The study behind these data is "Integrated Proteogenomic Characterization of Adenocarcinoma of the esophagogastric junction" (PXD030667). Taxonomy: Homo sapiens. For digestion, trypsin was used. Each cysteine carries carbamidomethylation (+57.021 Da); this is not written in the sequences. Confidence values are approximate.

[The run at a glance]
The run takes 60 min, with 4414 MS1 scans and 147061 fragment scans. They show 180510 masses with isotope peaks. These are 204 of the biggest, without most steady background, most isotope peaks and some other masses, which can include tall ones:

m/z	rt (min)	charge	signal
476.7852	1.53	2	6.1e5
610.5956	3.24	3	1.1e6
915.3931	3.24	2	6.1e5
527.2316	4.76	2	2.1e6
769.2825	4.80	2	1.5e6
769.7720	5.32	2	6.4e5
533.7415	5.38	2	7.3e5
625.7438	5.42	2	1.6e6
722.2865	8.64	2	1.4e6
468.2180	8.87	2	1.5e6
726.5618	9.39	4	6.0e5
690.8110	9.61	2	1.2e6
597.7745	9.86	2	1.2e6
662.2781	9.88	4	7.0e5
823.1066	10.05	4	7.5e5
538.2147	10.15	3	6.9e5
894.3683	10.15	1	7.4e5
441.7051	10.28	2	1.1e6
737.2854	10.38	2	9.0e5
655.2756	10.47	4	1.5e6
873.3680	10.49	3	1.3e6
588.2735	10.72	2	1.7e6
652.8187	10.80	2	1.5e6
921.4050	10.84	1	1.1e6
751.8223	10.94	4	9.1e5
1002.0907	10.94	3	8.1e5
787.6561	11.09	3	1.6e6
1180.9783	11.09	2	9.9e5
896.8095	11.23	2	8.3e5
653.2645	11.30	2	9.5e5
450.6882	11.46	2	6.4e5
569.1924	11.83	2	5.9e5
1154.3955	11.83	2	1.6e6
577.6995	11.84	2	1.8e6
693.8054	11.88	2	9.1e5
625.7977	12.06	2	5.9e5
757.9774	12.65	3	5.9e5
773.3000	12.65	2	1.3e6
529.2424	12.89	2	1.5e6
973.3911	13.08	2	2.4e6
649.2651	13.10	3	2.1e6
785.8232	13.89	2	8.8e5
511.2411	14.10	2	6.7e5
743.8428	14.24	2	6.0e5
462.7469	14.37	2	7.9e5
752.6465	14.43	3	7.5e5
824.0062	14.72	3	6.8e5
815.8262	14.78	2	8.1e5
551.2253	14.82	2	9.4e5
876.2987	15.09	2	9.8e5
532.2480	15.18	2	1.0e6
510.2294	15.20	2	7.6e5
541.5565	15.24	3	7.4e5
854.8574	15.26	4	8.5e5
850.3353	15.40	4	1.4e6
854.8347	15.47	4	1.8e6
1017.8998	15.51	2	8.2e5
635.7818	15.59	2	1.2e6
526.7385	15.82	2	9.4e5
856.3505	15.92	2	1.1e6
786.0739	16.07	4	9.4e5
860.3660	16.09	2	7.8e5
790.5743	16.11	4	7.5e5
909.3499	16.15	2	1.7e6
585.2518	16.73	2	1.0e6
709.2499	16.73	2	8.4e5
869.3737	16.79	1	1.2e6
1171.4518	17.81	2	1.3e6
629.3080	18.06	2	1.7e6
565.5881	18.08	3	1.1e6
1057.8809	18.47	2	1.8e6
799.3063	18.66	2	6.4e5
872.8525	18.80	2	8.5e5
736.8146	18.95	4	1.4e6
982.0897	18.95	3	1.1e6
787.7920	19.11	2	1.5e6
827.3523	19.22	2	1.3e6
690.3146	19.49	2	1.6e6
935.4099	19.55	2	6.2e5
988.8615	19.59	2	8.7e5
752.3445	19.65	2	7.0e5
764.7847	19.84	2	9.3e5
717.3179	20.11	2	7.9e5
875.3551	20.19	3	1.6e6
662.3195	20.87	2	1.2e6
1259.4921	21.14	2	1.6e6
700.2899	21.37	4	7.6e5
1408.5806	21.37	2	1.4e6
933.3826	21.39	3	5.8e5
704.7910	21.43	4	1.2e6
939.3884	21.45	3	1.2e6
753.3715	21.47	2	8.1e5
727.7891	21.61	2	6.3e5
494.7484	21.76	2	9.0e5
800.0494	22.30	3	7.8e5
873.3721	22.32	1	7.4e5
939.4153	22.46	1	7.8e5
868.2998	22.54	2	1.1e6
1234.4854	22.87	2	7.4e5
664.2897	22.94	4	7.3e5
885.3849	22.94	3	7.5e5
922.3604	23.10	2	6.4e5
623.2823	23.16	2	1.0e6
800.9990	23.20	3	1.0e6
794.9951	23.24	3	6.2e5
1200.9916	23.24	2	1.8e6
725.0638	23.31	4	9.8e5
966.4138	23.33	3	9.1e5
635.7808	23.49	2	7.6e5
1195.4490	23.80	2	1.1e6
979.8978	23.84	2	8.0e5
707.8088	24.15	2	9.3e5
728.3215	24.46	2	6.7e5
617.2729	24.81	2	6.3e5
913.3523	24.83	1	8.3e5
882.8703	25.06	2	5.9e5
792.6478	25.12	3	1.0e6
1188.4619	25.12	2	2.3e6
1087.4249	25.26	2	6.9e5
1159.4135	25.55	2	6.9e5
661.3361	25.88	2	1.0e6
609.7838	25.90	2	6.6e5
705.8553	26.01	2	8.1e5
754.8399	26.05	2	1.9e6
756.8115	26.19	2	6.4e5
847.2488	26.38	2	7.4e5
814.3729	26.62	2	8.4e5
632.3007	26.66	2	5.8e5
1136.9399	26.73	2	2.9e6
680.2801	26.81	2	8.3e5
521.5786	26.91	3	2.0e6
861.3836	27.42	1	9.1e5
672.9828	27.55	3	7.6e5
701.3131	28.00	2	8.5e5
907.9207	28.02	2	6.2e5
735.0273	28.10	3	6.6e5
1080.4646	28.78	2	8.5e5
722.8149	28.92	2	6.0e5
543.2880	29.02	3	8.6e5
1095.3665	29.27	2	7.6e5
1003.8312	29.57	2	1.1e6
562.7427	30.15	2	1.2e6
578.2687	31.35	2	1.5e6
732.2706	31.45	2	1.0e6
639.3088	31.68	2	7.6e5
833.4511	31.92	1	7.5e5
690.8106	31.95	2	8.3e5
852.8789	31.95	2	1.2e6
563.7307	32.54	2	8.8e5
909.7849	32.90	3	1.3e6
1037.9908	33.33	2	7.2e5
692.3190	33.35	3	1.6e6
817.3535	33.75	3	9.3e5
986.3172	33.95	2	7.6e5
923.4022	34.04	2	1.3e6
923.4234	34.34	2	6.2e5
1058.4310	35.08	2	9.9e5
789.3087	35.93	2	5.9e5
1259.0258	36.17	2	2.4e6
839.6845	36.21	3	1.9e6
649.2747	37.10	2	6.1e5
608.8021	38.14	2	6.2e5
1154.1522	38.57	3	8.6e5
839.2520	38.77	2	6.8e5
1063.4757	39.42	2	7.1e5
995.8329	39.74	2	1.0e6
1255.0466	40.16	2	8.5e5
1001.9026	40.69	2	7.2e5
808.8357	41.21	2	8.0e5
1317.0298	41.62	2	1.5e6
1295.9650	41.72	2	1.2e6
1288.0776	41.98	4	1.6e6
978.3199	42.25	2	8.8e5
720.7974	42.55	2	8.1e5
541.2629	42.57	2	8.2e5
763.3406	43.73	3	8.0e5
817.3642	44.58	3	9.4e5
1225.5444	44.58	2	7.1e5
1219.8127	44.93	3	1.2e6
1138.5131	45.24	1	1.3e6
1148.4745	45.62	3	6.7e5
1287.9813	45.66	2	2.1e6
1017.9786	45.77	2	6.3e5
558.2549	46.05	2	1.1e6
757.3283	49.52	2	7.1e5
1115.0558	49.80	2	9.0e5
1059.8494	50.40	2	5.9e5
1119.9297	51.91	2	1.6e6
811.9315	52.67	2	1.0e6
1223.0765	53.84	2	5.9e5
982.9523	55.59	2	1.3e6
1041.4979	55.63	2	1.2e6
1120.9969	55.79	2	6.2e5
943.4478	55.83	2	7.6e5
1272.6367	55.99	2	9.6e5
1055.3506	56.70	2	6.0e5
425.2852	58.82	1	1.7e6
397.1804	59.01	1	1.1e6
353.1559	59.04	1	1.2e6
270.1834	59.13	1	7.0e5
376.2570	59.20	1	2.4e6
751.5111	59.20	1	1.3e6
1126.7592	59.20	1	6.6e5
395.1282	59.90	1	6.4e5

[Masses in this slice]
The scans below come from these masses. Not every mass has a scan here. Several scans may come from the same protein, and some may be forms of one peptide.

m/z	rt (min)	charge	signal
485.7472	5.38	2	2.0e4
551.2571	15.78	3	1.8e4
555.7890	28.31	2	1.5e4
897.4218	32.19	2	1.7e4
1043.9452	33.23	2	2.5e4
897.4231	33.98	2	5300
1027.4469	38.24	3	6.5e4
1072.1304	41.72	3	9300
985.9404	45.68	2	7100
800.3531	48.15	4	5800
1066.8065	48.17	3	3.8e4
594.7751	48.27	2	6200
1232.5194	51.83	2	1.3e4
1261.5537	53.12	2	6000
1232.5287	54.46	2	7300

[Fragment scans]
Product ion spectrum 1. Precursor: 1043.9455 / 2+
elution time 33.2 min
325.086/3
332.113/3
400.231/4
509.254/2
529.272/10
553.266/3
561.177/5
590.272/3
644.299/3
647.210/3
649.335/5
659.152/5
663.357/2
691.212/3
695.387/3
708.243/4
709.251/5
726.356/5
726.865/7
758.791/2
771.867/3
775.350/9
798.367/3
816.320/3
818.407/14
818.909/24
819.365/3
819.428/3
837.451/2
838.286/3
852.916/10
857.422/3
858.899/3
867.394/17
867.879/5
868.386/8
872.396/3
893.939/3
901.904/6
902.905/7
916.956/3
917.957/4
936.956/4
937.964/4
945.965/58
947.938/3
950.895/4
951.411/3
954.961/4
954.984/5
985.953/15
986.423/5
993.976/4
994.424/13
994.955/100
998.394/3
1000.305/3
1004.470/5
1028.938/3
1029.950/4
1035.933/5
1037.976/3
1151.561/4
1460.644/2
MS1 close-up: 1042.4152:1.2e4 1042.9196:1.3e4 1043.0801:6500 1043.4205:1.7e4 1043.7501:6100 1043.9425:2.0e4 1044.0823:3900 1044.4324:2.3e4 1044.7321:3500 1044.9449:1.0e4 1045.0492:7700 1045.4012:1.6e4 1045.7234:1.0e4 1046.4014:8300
Fragment matches: 400.231 is y3 +PQR, 529.272 is y4 +E, 644.299 is y5 +D, 857.422 is y7 +GR, 775.350 is y13(2+), 867.394 is y15(2+) +PS, 950.895 is y16(2+) +S[+79.9663], 818.407 is y15-H3PO4(2+), 901.904 is y16-H3PO4(2+), 1460.644 is b14-H3PO4, 994.955 is prec-H3PO4(2+), 818.909 is y15-H3PO4(2+)+i
ID: SVS[+79.9663]PSPSVLS[+79.9663]EGRDEPQR
ID confidence: low, 50%
Close rivals: SVS[+79.9663]PSPS[+79.9663]VLSEGRDEPQR (very low, 35%)
Protein: Calcium-dependent secretion activator 2 (CADPS2, Q86UW7)

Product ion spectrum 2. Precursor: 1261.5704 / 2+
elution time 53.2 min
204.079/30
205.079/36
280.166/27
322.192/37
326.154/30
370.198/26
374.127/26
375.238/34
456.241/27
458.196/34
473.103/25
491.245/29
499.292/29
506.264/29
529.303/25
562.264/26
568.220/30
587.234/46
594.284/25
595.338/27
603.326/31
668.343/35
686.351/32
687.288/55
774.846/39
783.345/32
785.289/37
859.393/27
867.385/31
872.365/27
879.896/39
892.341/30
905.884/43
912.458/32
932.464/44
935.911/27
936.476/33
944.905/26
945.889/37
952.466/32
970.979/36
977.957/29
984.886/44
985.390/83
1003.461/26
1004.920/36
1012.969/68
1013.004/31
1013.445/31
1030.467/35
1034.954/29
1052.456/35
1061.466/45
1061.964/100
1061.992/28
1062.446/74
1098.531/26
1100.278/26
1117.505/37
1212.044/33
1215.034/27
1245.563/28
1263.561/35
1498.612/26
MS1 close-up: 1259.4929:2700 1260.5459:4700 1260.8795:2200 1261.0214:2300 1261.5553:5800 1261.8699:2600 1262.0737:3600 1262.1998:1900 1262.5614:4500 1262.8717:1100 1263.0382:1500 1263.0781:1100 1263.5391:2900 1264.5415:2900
Fragment matches: 322.192 is y2 +FR, 687.288 is y5 +TS[+79.9663]P, 1061.466 is y21(2+), 595.338 is b6, 568.220 is y4-H2O, 785.289 is y6-NH3, 1052.456 is y21-H2O(2+), 1061.964 is y21(2+)+i
ID: TVSLPPPDLGTGTDGPAGSDTS[+79.9663]PFR
ID confidence: very low, 35%
Close rivals: TVSLPPPDLGTGTDGPAGSDT[+79.9663]SPFR (very low, 15%); TVSLPPPDLGTGTDGPAGS[+79.9663]DTSPFR (very low, 5%)
Protein: tRNA (adenine(58)-N(1))-methyltransferase catalytic subunit TRMT61A (TRMT61A, Q96FX7), if the peptide is right

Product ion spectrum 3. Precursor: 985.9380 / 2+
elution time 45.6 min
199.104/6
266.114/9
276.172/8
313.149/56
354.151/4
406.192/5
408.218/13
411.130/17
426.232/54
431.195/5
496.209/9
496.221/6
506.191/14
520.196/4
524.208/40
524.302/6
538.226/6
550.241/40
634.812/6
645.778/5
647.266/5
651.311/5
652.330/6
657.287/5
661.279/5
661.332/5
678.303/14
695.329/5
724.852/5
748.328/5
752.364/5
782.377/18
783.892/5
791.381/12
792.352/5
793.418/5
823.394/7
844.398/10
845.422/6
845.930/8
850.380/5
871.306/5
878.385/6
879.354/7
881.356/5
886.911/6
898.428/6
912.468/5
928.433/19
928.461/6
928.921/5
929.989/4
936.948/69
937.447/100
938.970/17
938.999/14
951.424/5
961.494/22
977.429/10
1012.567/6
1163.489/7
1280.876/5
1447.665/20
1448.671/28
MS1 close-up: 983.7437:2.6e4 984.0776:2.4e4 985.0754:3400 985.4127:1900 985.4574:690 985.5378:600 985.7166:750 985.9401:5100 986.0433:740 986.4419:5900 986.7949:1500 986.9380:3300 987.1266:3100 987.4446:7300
Fragment matches: 406.192 is y4, 550.241 is y6 +GS, 678.303 is y7 +Q, 791.381 is y8 +L, 961.494 is y10 +GL, 1447.665 is y14, 411.130 is b3 +S[+79.9663]DK, 524.208 is b4 +L, 879.354 is b7 +PEE, 661.279 is y7-NH3, 313.149 is b3-H3PO4, 426.232 is b4-H3PO4, 506.191 is b4-H2O, 652.330 is b6-H3PO4, 1163.489 is b10-NH3, 936.948 is prec-H3PO4(2+), 977.429 is prec-NH3(2+), 431.195 is int EMGL, 657.287 is int PEEMGL, 937.447 is prec-H3PO4(2+)+i, 1448.671 is y14+i
ID: S[+79.9663]DKLPEEMGLLQGSSGDK
ID confidence: high, 99%
Close rivals: none close
Protein: Cell surface glycoprotein MUC18 (MCAM, P43121)

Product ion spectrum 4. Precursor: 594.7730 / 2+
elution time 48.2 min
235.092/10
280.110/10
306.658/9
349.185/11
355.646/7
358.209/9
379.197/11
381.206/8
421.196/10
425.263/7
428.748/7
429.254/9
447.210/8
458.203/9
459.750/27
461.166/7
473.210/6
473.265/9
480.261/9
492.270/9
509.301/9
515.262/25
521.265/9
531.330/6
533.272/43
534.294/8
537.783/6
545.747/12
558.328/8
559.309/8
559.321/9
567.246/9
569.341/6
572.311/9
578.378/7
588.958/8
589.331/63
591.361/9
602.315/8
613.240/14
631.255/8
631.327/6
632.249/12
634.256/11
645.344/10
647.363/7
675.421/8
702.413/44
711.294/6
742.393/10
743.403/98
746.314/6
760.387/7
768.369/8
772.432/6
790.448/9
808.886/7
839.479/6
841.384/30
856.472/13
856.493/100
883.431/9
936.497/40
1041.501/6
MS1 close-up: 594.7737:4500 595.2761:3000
Fragment matches: 235.092 is y2 +SE, 645.344 is y6, 742.393 is y7 +P, 936.497 is y9 +PP, 841.384 is b8, 1041.501 is b10 +LS, 349.185 is b4-H3PO4, 533.272 is b6-H3PO4, 613.240 is b6-H2O, 743.403 is b8-H3PO4, 856.493 is b9-H3PO4, 379.197 is int PPPS, 589.331 is int PPPSPL
ID: AT[+79.9663]PPPSPLLSE
ID confidence: fairly high, 90%
Close rivals: ATPPPS[+79.9663]PLLSE (very low, 5%)
Protein: Isoform 2 of Bromodomain-containing protein 8 (BRD8, Q9H0E9-2) (or a close relative)

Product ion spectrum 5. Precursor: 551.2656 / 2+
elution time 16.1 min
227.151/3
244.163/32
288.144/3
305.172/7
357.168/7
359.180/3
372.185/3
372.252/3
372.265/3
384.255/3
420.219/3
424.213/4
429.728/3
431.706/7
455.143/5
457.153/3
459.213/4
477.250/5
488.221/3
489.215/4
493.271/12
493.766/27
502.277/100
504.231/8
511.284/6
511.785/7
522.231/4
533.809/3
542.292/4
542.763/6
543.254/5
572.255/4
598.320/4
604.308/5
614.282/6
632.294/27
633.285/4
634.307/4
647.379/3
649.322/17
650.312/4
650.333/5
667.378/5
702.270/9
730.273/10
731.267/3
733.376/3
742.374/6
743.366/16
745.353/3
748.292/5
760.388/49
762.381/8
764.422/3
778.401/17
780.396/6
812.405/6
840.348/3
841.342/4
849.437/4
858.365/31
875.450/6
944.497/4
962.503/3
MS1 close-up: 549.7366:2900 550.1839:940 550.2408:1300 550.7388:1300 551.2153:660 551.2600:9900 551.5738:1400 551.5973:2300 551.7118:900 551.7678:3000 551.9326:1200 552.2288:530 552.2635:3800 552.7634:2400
Fragment matches: 244.163 is y2 +PK, 372.265 is y3 +K, 647.379 is y5 +FQ, 288.144 is b2 +RM, 455.143 is b3 +S[+79.9663], 730.273 is b5 +FQ, 858.365 is b6 +K, 357.168 is b3-H3PO4, 504.231 is b4-H3PO4, 632.294 is b5-H3PO4, 760.388 is b6-H3PO4, 840.348 is b6-H2O, 841.342 is b6-NH3, 702.270 is a5, 502.277 is prec-H3PO4(2+), 542.763 is prec-NH3(2+)
ID: RMS[+79.9663]FQKPK
ID confidence: high, 99%
Close rivals: none close
Protein: Oxidation resistance protein 1 (OXR1, Q8N573)

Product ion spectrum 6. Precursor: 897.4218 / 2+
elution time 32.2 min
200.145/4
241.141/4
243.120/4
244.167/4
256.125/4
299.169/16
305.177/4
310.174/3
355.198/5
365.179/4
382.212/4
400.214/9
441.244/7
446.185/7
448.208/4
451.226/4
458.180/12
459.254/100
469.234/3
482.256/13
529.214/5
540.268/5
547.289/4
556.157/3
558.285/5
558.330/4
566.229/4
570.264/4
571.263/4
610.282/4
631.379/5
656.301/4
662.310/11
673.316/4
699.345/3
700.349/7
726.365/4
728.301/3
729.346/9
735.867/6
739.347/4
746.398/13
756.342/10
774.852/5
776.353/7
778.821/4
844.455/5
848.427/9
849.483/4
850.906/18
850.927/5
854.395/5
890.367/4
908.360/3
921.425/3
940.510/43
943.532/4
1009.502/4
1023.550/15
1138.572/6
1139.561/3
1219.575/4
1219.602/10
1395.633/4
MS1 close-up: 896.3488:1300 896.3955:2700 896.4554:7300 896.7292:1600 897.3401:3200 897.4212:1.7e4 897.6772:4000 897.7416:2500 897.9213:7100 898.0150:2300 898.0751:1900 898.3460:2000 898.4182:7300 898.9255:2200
Fragment matches: 305.177 is y3 +TGK, 459.254 is y5 +PG, 558.330 is y6 +V, 746.398 is y8 +ST, 940.510 is y10 +PP, 299.169 is b3 +NLA, 400.214 is b4 +T, 558.285 is b6 +SA, 673.316 is b7 +D, 441.244 is y5-H2O, 1023.550 is y11-H3PO4, 1138.572 is y12-H3PO4, 699.345 is y15-H3PO4(2+), 774.852 is y16-H2O(2+), 382.212 is b4-H2O, 469.234 is b5-H2O, 540.268 is b6-H2O, 656.301 is b7-NH3, 756.342 is b8-H3PO4, 848.427 is prec-H3PO4(2+), 256.125 is int PGT, 355.198 is int TVPG, 482.256 is int PPSTV
ID: NLATSADT[+79.9663]PPSTVPGTGK
ID confidence: high, 99%
Close rivals: none close
Protein: Serine/threonine-protein kinase SMG1 (SMG1, Q96Q15)

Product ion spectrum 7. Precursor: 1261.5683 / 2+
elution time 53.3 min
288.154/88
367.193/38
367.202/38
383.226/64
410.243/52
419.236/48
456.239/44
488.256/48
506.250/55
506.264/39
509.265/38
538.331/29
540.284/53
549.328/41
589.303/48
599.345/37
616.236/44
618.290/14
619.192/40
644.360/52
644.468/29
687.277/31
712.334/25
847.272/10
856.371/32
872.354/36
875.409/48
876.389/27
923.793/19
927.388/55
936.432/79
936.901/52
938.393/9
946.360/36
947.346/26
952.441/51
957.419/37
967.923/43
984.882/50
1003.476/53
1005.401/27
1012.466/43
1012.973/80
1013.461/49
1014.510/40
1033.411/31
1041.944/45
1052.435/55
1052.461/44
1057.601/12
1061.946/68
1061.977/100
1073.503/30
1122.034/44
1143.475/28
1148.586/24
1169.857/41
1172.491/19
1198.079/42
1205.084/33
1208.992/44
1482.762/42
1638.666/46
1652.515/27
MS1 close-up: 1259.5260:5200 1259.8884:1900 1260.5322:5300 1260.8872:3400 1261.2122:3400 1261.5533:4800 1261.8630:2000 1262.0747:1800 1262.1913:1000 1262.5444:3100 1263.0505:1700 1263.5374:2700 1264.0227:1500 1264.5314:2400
Fragment matches: 419.236 is y3 +PFR, 687.277 is y5 +TS[+79.9663], 946.360 is y8 +GSD, 288.154 is b3 +TVS, 488.256 is y4-H3PO4, 589.303 is y5-H3PO4, 1073.503 is y11-H3PO4, 1012.466 is y21-H3PO4(2+), 1052.461 is y21-H2O(2+), 383.226 is b4-H2O, 1012.973 is y21-H3PO4(2+)+i
ID: TVSLPPPDLGTGTDGPAGSDTS[+79.9663]PFR
ID confidence: fairly high, 85%
Close rivals: TVSLPPPDLGTGTDGPAGSDT[+79.9663]SPFR (very low, 5%)
Protein: tRNA (adenine(58)-N(1))-methyltransferase catalytic subunit TRMT61A (TRMT61A, Q96FX7)

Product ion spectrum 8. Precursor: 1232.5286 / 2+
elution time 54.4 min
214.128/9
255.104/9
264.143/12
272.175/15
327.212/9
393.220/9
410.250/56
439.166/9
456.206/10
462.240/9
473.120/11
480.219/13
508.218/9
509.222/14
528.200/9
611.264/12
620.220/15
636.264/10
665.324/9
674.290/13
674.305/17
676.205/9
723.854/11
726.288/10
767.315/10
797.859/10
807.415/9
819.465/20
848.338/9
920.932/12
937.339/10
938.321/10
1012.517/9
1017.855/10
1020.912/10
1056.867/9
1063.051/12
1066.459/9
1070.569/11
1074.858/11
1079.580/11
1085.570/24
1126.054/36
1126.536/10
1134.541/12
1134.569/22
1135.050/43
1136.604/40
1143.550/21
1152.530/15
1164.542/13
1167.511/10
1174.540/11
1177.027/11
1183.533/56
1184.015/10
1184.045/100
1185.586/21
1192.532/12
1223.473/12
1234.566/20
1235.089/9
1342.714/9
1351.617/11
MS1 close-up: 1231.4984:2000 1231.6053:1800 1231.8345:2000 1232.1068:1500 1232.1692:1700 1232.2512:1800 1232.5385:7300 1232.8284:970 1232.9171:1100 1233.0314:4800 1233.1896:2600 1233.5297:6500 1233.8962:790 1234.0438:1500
Fragment matches: 272.175 is y2 +PR, 439.166 is y3 +S[+79.9663], 214.128 is b2 +GR, 327.212 is b3 +L, 508.218 is b4 +T[+79.9663], 1342.714 is b12, 937.339 is y8-H3PO4, 410.250 is b4-H3PO4, 674.305 is b6-H2O, 920.932 is b17-H2O(2+), 1183.533 is prec-H3PO4(2+)
ID: GRLT[+79.9663]PSPDIIVLSDNEAS[+79.9663]S[+79.9663]PR
ID confidence: very low, 25%
Close rivals: GRLT[+79.9663]PSPDIIVLS[+79.9663]DNEASS[+79.9663]PR (very low, 20%); GRLT[+79.9663]PS[+79.9663]PDIIVLSDNEASS[+79.9663]PR (very low, 20%)
Protein: Transcriptional repressor p66-beta (GATAD2B, Q8WXI9), if the peptide is right

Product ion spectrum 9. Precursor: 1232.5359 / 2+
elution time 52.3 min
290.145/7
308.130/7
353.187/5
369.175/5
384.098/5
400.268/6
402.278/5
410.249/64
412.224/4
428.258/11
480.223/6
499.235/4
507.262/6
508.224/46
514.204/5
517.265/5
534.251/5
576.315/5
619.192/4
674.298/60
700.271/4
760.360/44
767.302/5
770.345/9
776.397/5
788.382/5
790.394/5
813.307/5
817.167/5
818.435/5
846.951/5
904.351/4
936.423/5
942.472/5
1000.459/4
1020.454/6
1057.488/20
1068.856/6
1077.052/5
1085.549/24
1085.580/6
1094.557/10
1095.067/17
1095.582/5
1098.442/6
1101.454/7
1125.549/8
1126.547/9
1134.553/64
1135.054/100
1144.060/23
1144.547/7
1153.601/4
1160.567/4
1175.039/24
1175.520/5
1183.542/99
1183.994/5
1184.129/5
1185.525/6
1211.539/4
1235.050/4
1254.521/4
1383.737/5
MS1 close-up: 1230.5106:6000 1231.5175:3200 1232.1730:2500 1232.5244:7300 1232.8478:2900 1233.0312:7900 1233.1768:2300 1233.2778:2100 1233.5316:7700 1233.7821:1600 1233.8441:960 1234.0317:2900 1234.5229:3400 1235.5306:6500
Fragment matches: 517.265 is y5, 760.360 is y7 +NE, 1254.521 is y11, 508.224 is b4, 1057.488 is y10-H3PO4, 1020.454 is y18-H3PO4(2+), 410.249 is b4-H3PO4, 674.298 is b6-H3PO4, 1183.542 is prec-H3PO4(2+)
ID: GRLT[+79.9663]PS[+79.9663]PDIIVLS[+79.9663]DNEASSPR
ID confidence: medium, 75%
Close rivals: none close
Protein: Transcriptional repressor p66-beta (GATAD2B, Q8WXI9), if the peptide is right

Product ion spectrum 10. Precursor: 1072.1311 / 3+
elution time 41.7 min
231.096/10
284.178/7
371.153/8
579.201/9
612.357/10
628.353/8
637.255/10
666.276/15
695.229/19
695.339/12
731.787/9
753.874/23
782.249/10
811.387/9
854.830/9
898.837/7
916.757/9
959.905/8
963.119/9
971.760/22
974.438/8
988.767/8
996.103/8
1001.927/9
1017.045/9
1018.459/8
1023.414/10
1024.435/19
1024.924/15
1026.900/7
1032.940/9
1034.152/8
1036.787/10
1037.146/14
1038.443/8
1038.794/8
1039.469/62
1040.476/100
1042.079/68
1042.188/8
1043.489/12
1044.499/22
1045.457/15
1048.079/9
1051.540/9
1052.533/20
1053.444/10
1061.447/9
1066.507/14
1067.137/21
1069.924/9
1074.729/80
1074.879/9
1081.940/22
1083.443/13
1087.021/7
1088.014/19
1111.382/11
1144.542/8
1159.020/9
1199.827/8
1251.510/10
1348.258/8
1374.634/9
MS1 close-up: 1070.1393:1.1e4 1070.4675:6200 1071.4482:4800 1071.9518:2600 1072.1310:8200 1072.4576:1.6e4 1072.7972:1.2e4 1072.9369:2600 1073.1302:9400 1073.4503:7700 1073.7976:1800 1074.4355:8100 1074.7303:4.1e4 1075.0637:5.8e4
Fragment matches: 1052.533 is y9, 753.874 is y13(2+), 1043.489 is y19(2+), 1087.021 is y20(2+) +S, 971.760 is y26(3+), 231.096 is b2 +TE, 695.229 is b6, 782.249 is b7 +S, 854.830 is b16(2+), 959.905 is b18(2+) +PI, 1024.435 is b19(2+) +E, 1081.940 is b20(2+) +D, 1251.510 is b23(2+) +PLE, 695.339 is y6-H2O, 371.153 is b4-H3PO4, 1111.382 is b10-H2O, 1032.940 is b20-H3PO4(2+), 1039.469 is prec-H3PO4(3+)
ID: TEAS[+79.9663]PESM[+15.9949]LSPSHGSNPIEDPLEAETQHK
ID confidence: medium, 75%
Close rivals: T[+79.9663]EASPESM[+15.9949]LSPSHGSNPIEDPLEAETQHK (very low, 10%)
Protein: Isoform 2 of Bromodomain-containing protein 8 (BRD8, Q9H0E9-2) (or a close relative)

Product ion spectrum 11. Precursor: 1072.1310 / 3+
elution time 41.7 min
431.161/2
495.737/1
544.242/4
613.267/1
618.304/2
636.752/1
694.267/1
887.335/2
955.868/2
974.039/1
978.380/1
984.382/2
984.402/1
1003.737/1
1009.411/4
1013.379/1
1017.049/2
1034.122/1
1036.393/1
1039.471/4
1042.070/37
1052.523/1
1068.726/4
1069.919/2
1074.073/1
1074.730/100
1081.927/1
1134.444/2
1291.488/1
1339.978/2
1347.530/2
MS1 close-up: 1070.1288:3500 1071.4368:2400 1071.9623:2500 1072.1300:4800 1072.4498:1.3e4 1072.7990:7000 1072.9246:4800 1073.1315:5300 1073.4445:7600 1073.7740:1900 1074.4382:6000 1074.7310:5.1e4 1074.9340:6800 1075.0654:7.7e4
Fragment matches: 1052.523 is y9, 1081.927 is b20(2+), 978.380 is b9-CH4SO, 1039.471 is prec-H3PO4(3+)
ID: TEAS[+79.9663]PESM[+15.9949]LSPSHGSNPIEDPLEAETQHK
ID confidence: very low, 20%
Close rivals: TEASPESM[+15.9949]LS[+79.9663]PSHGSNPIEDPLEAETQHK (very low, 15%); TEASPESM[+15.9949]LSPSHGS[+79.9663]NPIEDPLEAETQHK (very low, 5%); TEASPESM[+15.9949]LSPS[+79.9663]HGSNPIEDPLEAETQHK (very low, 5%)
Protein: Isoform 2 of Bromodomain-containing protein 8 (BRD8, Q9H0E9-2) (or a close relative), if the peptide is right

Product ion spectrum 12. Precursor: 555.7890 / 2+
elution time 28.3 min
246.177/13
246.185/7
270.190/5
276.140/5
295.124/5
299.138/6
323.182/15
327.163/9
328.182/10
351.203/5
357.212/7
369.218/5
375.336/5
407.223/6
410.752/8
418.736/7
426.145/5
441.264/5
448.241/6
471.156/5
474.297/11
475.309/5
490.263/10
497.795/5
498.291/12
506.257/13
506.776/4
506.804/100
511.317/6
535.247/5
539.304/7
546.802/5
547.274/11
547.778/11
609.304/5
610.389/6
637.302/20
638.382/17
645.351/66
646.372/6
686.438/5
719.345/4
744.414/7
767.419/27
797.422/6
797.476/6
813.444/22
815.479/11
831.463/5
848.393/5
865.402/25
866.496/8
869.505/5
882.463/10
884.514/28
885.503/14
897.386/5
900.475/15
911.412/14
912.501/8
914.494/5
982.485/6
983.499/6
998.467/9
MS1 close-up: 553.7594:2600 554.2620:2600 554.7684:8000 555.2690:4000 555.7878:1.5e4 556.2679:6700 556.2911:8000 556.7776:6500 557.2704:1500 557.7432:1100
Fragment matches: 246.185 is y2 +VK, 474.297 is y4 +VE, 686.438 is y6 +LV, 815.479 is y7 +E, 982.485 is y8 +S[+79.9663], 637.302 is b5, 865.402 is b7 +VE, 357.212 is y3-H2O, 797.476 is y7-H2O, 884.514 is y8-H3PO4, 327.163 is b3-H3PO4, 638.382 is b6-H3PO4, 719.345 is b6-NH3, 767.419 is b7-H3PO4, 848.393 is b7-NH3, 866.496 is b8-H3PO4, 609.304 is a5, 506.804 is prec-H3PO4(2+), 547.274 is prec-NH3(2+), 547.778 is prec-NH3(2+)+i
ID: KS[+79.9663]ELVVEVK
ID confidence: high, 99%
Close rivals: none close
Protein: Cell surface glycoprotein MUC18 (MCAM, P43121)

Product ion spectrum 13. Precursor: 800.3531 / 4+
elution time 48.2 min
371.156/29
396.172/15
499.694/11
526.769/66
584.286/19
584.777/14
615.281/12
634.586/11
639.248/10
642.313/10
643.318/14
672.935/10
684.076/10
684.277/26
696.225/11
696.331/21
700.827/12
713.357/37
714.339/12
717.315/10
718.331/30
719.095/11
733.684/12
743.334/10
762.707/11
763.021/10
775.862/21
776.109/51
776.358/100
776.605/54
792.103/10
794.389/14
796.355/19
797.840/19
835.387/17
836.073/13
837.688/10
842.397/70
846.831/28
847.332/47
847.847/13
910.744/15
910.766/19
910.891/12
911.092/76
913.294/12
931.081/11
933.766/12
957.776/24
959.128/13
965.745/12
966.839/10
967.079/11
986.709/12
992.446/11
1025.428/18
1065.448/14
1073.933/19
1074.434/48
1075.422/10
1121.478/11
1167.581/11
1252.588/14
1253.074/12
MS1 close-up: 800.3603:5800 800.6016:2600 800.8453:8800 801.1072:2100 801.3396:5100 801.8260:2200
Fragment matches: 642.313 is y5, 713.357 is y6 +A, 842.397 is y7 +E, 526.769 is y9(2+) +PL, 1167.581 is y10 +D, 584.286 is y10(2+), 762.707 is y21(3+), 1252.588 is y23(2+) +SM, 835.387 is y23(3+), 910.766 is y25(3+) +PE, 913.294 is b8, 846.831 is b16(2+), 1073.933 is b20(2+), 696.331 is y6-NH3, 371.156 is b4-H3PO4, 684.277 is b7-H3PO4, 797.840 is b16-H3PO4(2+), 775.862 is prec-H3PO4(4+), 776.109 is prec-H3PO4(4+)+i, 776.358 is prec-H3PO4(4+)+2i, 776.605 is prec-H3PO4(4+)+3i, 847.332 is b16(2+)+i, 1074.434 is b20(2+)+i
ID: TEAS[+79.9663]PESMLSPSHGSNPIEDPLEAETQHK
ID confidence: medium, 75%
Close rivals: T[+79.9663]EASPESMLSPSHGSNPIEDPLEAETQHK (very low, 10%)
Protein: Isoform 2 of Bromodomain-containing protein 8 (BRD8, Q9H0E9-2) (or a close relative)

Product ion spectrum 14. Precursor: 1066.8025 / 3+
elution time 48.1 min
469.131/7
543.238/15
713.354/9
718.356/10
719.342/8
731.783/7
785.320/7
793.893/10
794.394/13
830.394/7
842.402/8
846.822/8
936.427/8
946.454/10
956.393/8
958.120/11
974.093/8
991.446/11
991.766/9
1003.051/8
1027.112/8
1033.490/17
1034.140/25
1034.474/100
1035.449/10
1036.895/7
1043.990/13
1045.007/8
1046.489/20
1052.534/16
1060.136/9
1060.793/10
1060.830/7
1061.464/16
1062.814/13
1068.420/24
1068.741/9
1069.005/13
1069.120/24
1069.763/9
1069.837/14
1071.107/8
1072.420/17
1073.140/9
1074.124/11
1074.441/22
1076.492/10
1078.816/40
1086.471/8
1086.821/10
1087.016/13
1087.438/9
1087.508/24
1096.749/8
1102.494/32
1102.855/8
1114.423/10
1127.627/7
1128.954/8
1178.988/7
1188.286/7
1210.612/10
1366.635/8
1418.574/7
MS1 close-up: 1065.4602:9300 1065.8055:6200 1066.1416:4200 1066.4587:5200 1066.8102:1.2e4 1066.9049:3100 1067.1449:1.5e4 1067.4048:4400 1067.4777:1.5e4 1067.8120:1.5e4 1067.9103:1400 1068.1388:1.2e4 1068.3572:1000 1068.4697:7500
Fragment matches: 713.354 is y6, 842.402 is y7 +E, 1052.534 is y9 +PL, 1087.016 is y20(2+), 469.131 is b4, 846.822 is b16(2+), 1178.988 is b22(2+), 1034.474 is y19-H2O(2+), 1034.140 is prec-H3PO4(3+), 1060.793 is prec-H2O(3+), 1087.508 is y20(2+)+i
ID: TEAS[+79.9663]PESMLSPSHGSNPIEDPLEAETQHK
ID confidence: low, 40%
Close rivals: T[+79.9663]EASPESMLSPSHGSNPIEDPLEAETQHK (very low, 10%); TEASPESMLSPSHGS[+79.9663]NPIEDPLEAETQHK (very low, 5%)
Protein: Isoform 2 of Bromodomain-containing protein 8 (BRD8, Q9H0E9-2) (or a close relative), if the peptide is right

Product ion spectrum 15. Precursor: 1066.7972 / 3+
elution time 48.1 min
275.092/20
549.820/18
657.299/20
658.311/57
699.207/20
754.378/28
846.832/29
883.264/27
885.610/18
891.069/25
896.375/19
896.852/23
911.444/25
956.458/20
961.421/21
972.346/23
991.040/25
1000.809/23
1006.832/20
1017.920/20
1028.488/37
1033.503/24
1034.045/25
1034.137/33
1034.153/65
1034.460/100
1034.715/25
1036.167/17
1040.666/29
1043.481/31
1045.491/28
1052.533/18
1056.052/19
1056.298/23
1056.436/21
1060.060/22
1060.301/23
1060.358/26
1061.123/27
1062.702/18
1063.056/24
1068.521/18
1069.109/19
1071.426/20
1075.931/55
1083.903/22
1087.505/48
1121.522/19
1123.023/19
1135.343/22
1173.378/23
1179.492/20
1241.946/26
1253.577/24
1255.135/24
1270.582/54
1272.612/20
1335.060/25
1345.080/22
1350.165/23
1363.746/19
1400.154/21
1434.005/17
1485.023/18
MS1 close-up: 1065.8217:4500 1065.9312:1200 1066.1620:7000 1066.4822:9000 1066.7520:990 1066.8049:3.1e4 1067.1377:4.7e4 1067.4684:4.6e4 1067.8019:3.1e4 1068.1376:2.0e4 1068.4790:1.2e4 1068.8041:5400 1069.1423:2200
Fragment matches: 1052.533 is y9, 1043.481 is y19(2+), 846.832 is b16(2+), 1400.154 is y26-H3PO4(2+), 1335.060 is b25-NH3(2+), 1345.080 is b26-H3PO4(2+), 1034.137 is prec-H3PO4(3+), 1061.123 is prec-NH3(3+)
ID: TEAS[+79.9663]PESMLSPSHGSNPIEDPLEAETQHK
ID confidence: very low, 25%
Close rivals: T[+79.9663]EASPESMLSPSHGSNPIEDPLEAETQHK (very low, 20%); TEASPESMLS[+79.9663]PSHGSNPIEDPLEAETQHK (very low, 10%)
Protein: Isoform 2 of Bromodomain-containing protein 8 (BRD8, Q9H0E9-2) (or a close relative), if the peptide is right

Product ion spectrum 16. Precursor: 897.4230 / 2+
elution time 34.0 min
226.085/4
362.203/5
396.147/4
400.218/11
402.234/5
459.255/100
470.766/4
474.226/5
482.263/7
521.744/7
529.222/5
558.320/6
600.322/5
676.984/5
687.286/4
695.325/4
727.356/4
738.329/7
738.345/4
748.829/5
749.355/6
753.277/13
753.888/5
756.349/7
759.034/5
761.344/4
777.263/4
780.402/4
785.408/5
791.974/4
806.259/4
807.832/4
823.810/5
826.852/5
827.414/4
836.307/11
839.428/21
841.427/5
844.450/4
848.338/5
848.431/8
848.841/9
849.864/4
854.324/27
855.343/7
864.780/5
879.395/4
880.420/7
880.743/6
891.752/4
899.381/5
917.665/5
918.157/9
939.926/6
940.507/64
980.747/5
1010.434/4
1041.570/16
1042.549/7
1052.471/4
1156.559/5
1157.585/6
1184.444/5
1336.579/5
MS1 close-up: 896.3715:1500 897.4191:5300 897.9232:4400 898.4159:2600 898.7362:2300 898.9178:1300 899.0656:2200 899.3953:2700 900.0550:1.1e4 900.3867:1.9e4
Same precursor as scan 6, but 2 min later. A modification may sit on another residue here, which would move the fragments between the two sites. The peaks in common include that scan's b4, y5, y6 and y10.
Fragment matches: 362.203 is y4, 459.255 is y5 +P, 558.320 is y6 +V, 940.507 is y10, 470.766 is y10(2+), 1041.570 is y11 +T, 400.218 is b4, 753.277 is b7 +S[+79.9663]AD, 854.324 is b8 +T, 756.349 is b8-H3PO4, 836.307 is b8-H2O, 848.431 is prec-H3PO4(2+), 482.263 is int PPSTV
ID: NLATS[+79.9663]ADTPPSTVPGTGK
ID confidence: fairly high, 85%
Close rivals: none close
Protein: Serine/threonine-protein kinase SMG1 (SMG1, Q96Q15)

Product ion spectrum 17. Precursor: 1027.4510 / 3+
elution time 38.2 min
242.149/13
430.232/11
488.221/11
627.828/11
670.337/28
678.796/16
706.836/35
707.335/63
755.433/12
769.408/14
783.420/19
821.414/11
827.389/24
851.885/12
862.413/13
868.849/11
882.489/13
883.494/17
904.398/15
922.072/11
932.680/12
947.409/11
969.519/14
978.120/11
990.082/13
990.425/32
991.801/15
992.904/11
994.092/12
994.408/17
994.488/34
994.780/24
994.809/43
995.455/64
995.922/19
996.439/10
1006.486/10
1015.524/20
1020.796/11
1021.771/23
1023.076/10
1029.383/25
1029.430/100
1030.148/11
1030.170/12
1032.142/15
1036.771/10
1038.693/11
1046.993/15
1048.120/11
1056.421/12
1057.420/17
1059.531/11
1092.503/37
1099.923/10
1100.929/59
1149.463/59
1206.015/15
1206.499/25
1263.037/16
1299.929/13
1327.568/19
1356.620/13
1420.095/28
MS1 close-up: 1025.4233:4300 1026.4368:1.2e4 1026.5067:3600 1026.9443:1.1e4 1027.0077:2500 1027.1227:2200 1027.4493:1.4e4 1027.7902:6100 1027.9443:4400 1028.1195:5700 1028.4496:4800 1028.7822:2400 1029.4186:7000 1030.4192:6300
Fragment matches: 706.836 is y13(2+), 1056.421 is y19(2+), 1099.923 is y20(2+) +S, 1149.463 is y21(2+) +V, 1206.015 is y22(2+) +L, 1420.095 is y26(2+), 242.149 is b2 +IQ, 670.337 is b6, 783.420 is b7 +L, 882.489 is b8 +V, 969.519 is b9 +S, 994.780 is prec-H3PO4(3+), 1021.771 is prec-NH3(3+)
ID: IQGEELLVSECEGGS[+79.9663]PPASQDSNKDEPK
ID confidence: low, 50%
Close rivals: IQGEELLVSECEGGSPPASQDS[+79.9663]NKDEPK (very low, 5%)
Protein: Serine/threonine-protein kinase SMG1 (SMG1, Q96Q15), if the peptide is right

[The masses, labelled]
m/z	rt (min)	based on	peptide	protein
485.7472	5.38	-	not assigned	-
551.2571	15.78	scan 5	RMS[+79.9663]FQKPK	OXR1
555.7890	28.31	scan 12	KS[+79.9663]ELVVEVK	MCAM
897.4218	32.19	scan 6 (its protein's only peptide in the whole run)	NLATSADT[+79.9663]PPSTVPGTGK	SMG1 (rests on one peptide)
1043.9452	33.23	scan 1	SVS[+79.9663]PSPSVLS[+79.9663]EGRDEPQR (site uncertain)	CADPS2
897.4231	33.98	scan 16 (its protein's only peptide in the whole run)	NLATS[+79.9663]ADTPPSTVPGTGK	SMG1 (rests on one peptide)
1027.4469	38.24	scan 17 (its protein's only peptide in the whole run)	IQGEELLVSECEGGS[+79.9663]PPASQDSNKDEPK (only a guess)	SMG1, if the peptide is right (rests on one peptide)
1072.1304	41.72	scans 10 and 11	TEAS[+79.9663]PESM[+15.9949]LSPSHGSNPIEDPLEAETQHK (site uncertain)	BRD8 (or a close relative)
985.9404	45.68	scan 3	S[+79.9663]DKLPEEMGLLQGSSGDK	MCAM
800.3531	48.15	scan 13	TEAS[+79.9663]PESMLSPSHGSNPIEDPLEAETQHK (site uncertain)	BRD8 (or a close relative)
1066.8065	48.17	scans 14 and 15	TEAS[+79.9663]PESMLSPSHGSNPIEDPLEAETQHK (only a guess)	BRD8 (or a close relative), if the peptide is right
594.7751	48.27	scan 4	AT[+79.9663]PPPSPLLSE (site uncertain)	BRD8 (or a close relative)
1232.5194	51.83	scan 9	GRLT[+79.9663]PS[+79.9663]PDIIVLS[+79.9663]DNEASSPR (uncertain)	GATAD2B, if the peptide is right
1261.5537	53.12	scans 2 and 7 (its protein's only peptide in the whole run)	TVSLPPPDLGTGTDGPAGSDTS[+79.9663]PFR (site uncertain)	TRMT61A (rests on one peptide)
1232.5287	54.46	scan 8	GRLT[+79.9663]PSPDIIVLSDNEAS[+79.9663]S[+79.9663]PR (only a guess)	GATAD2B, if the peptide is right

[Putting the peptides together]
- Scans 3 and 12: 2 peptides of Cell surface glycoprotein MUC18 (MCAM, P43121). These scans cover residues 605-631 of its 646 residues.
- Scans 4, 10 and 13: 2 peptides of Isoform 2 of Bromodomain-containing protein 8 (BRD8, Q9H0E9-2). These scans cover residues 263-273 and 649-677 of its 951 residues. Each could also come from a close relative. Scans 11, 14 and 15 may belong here too.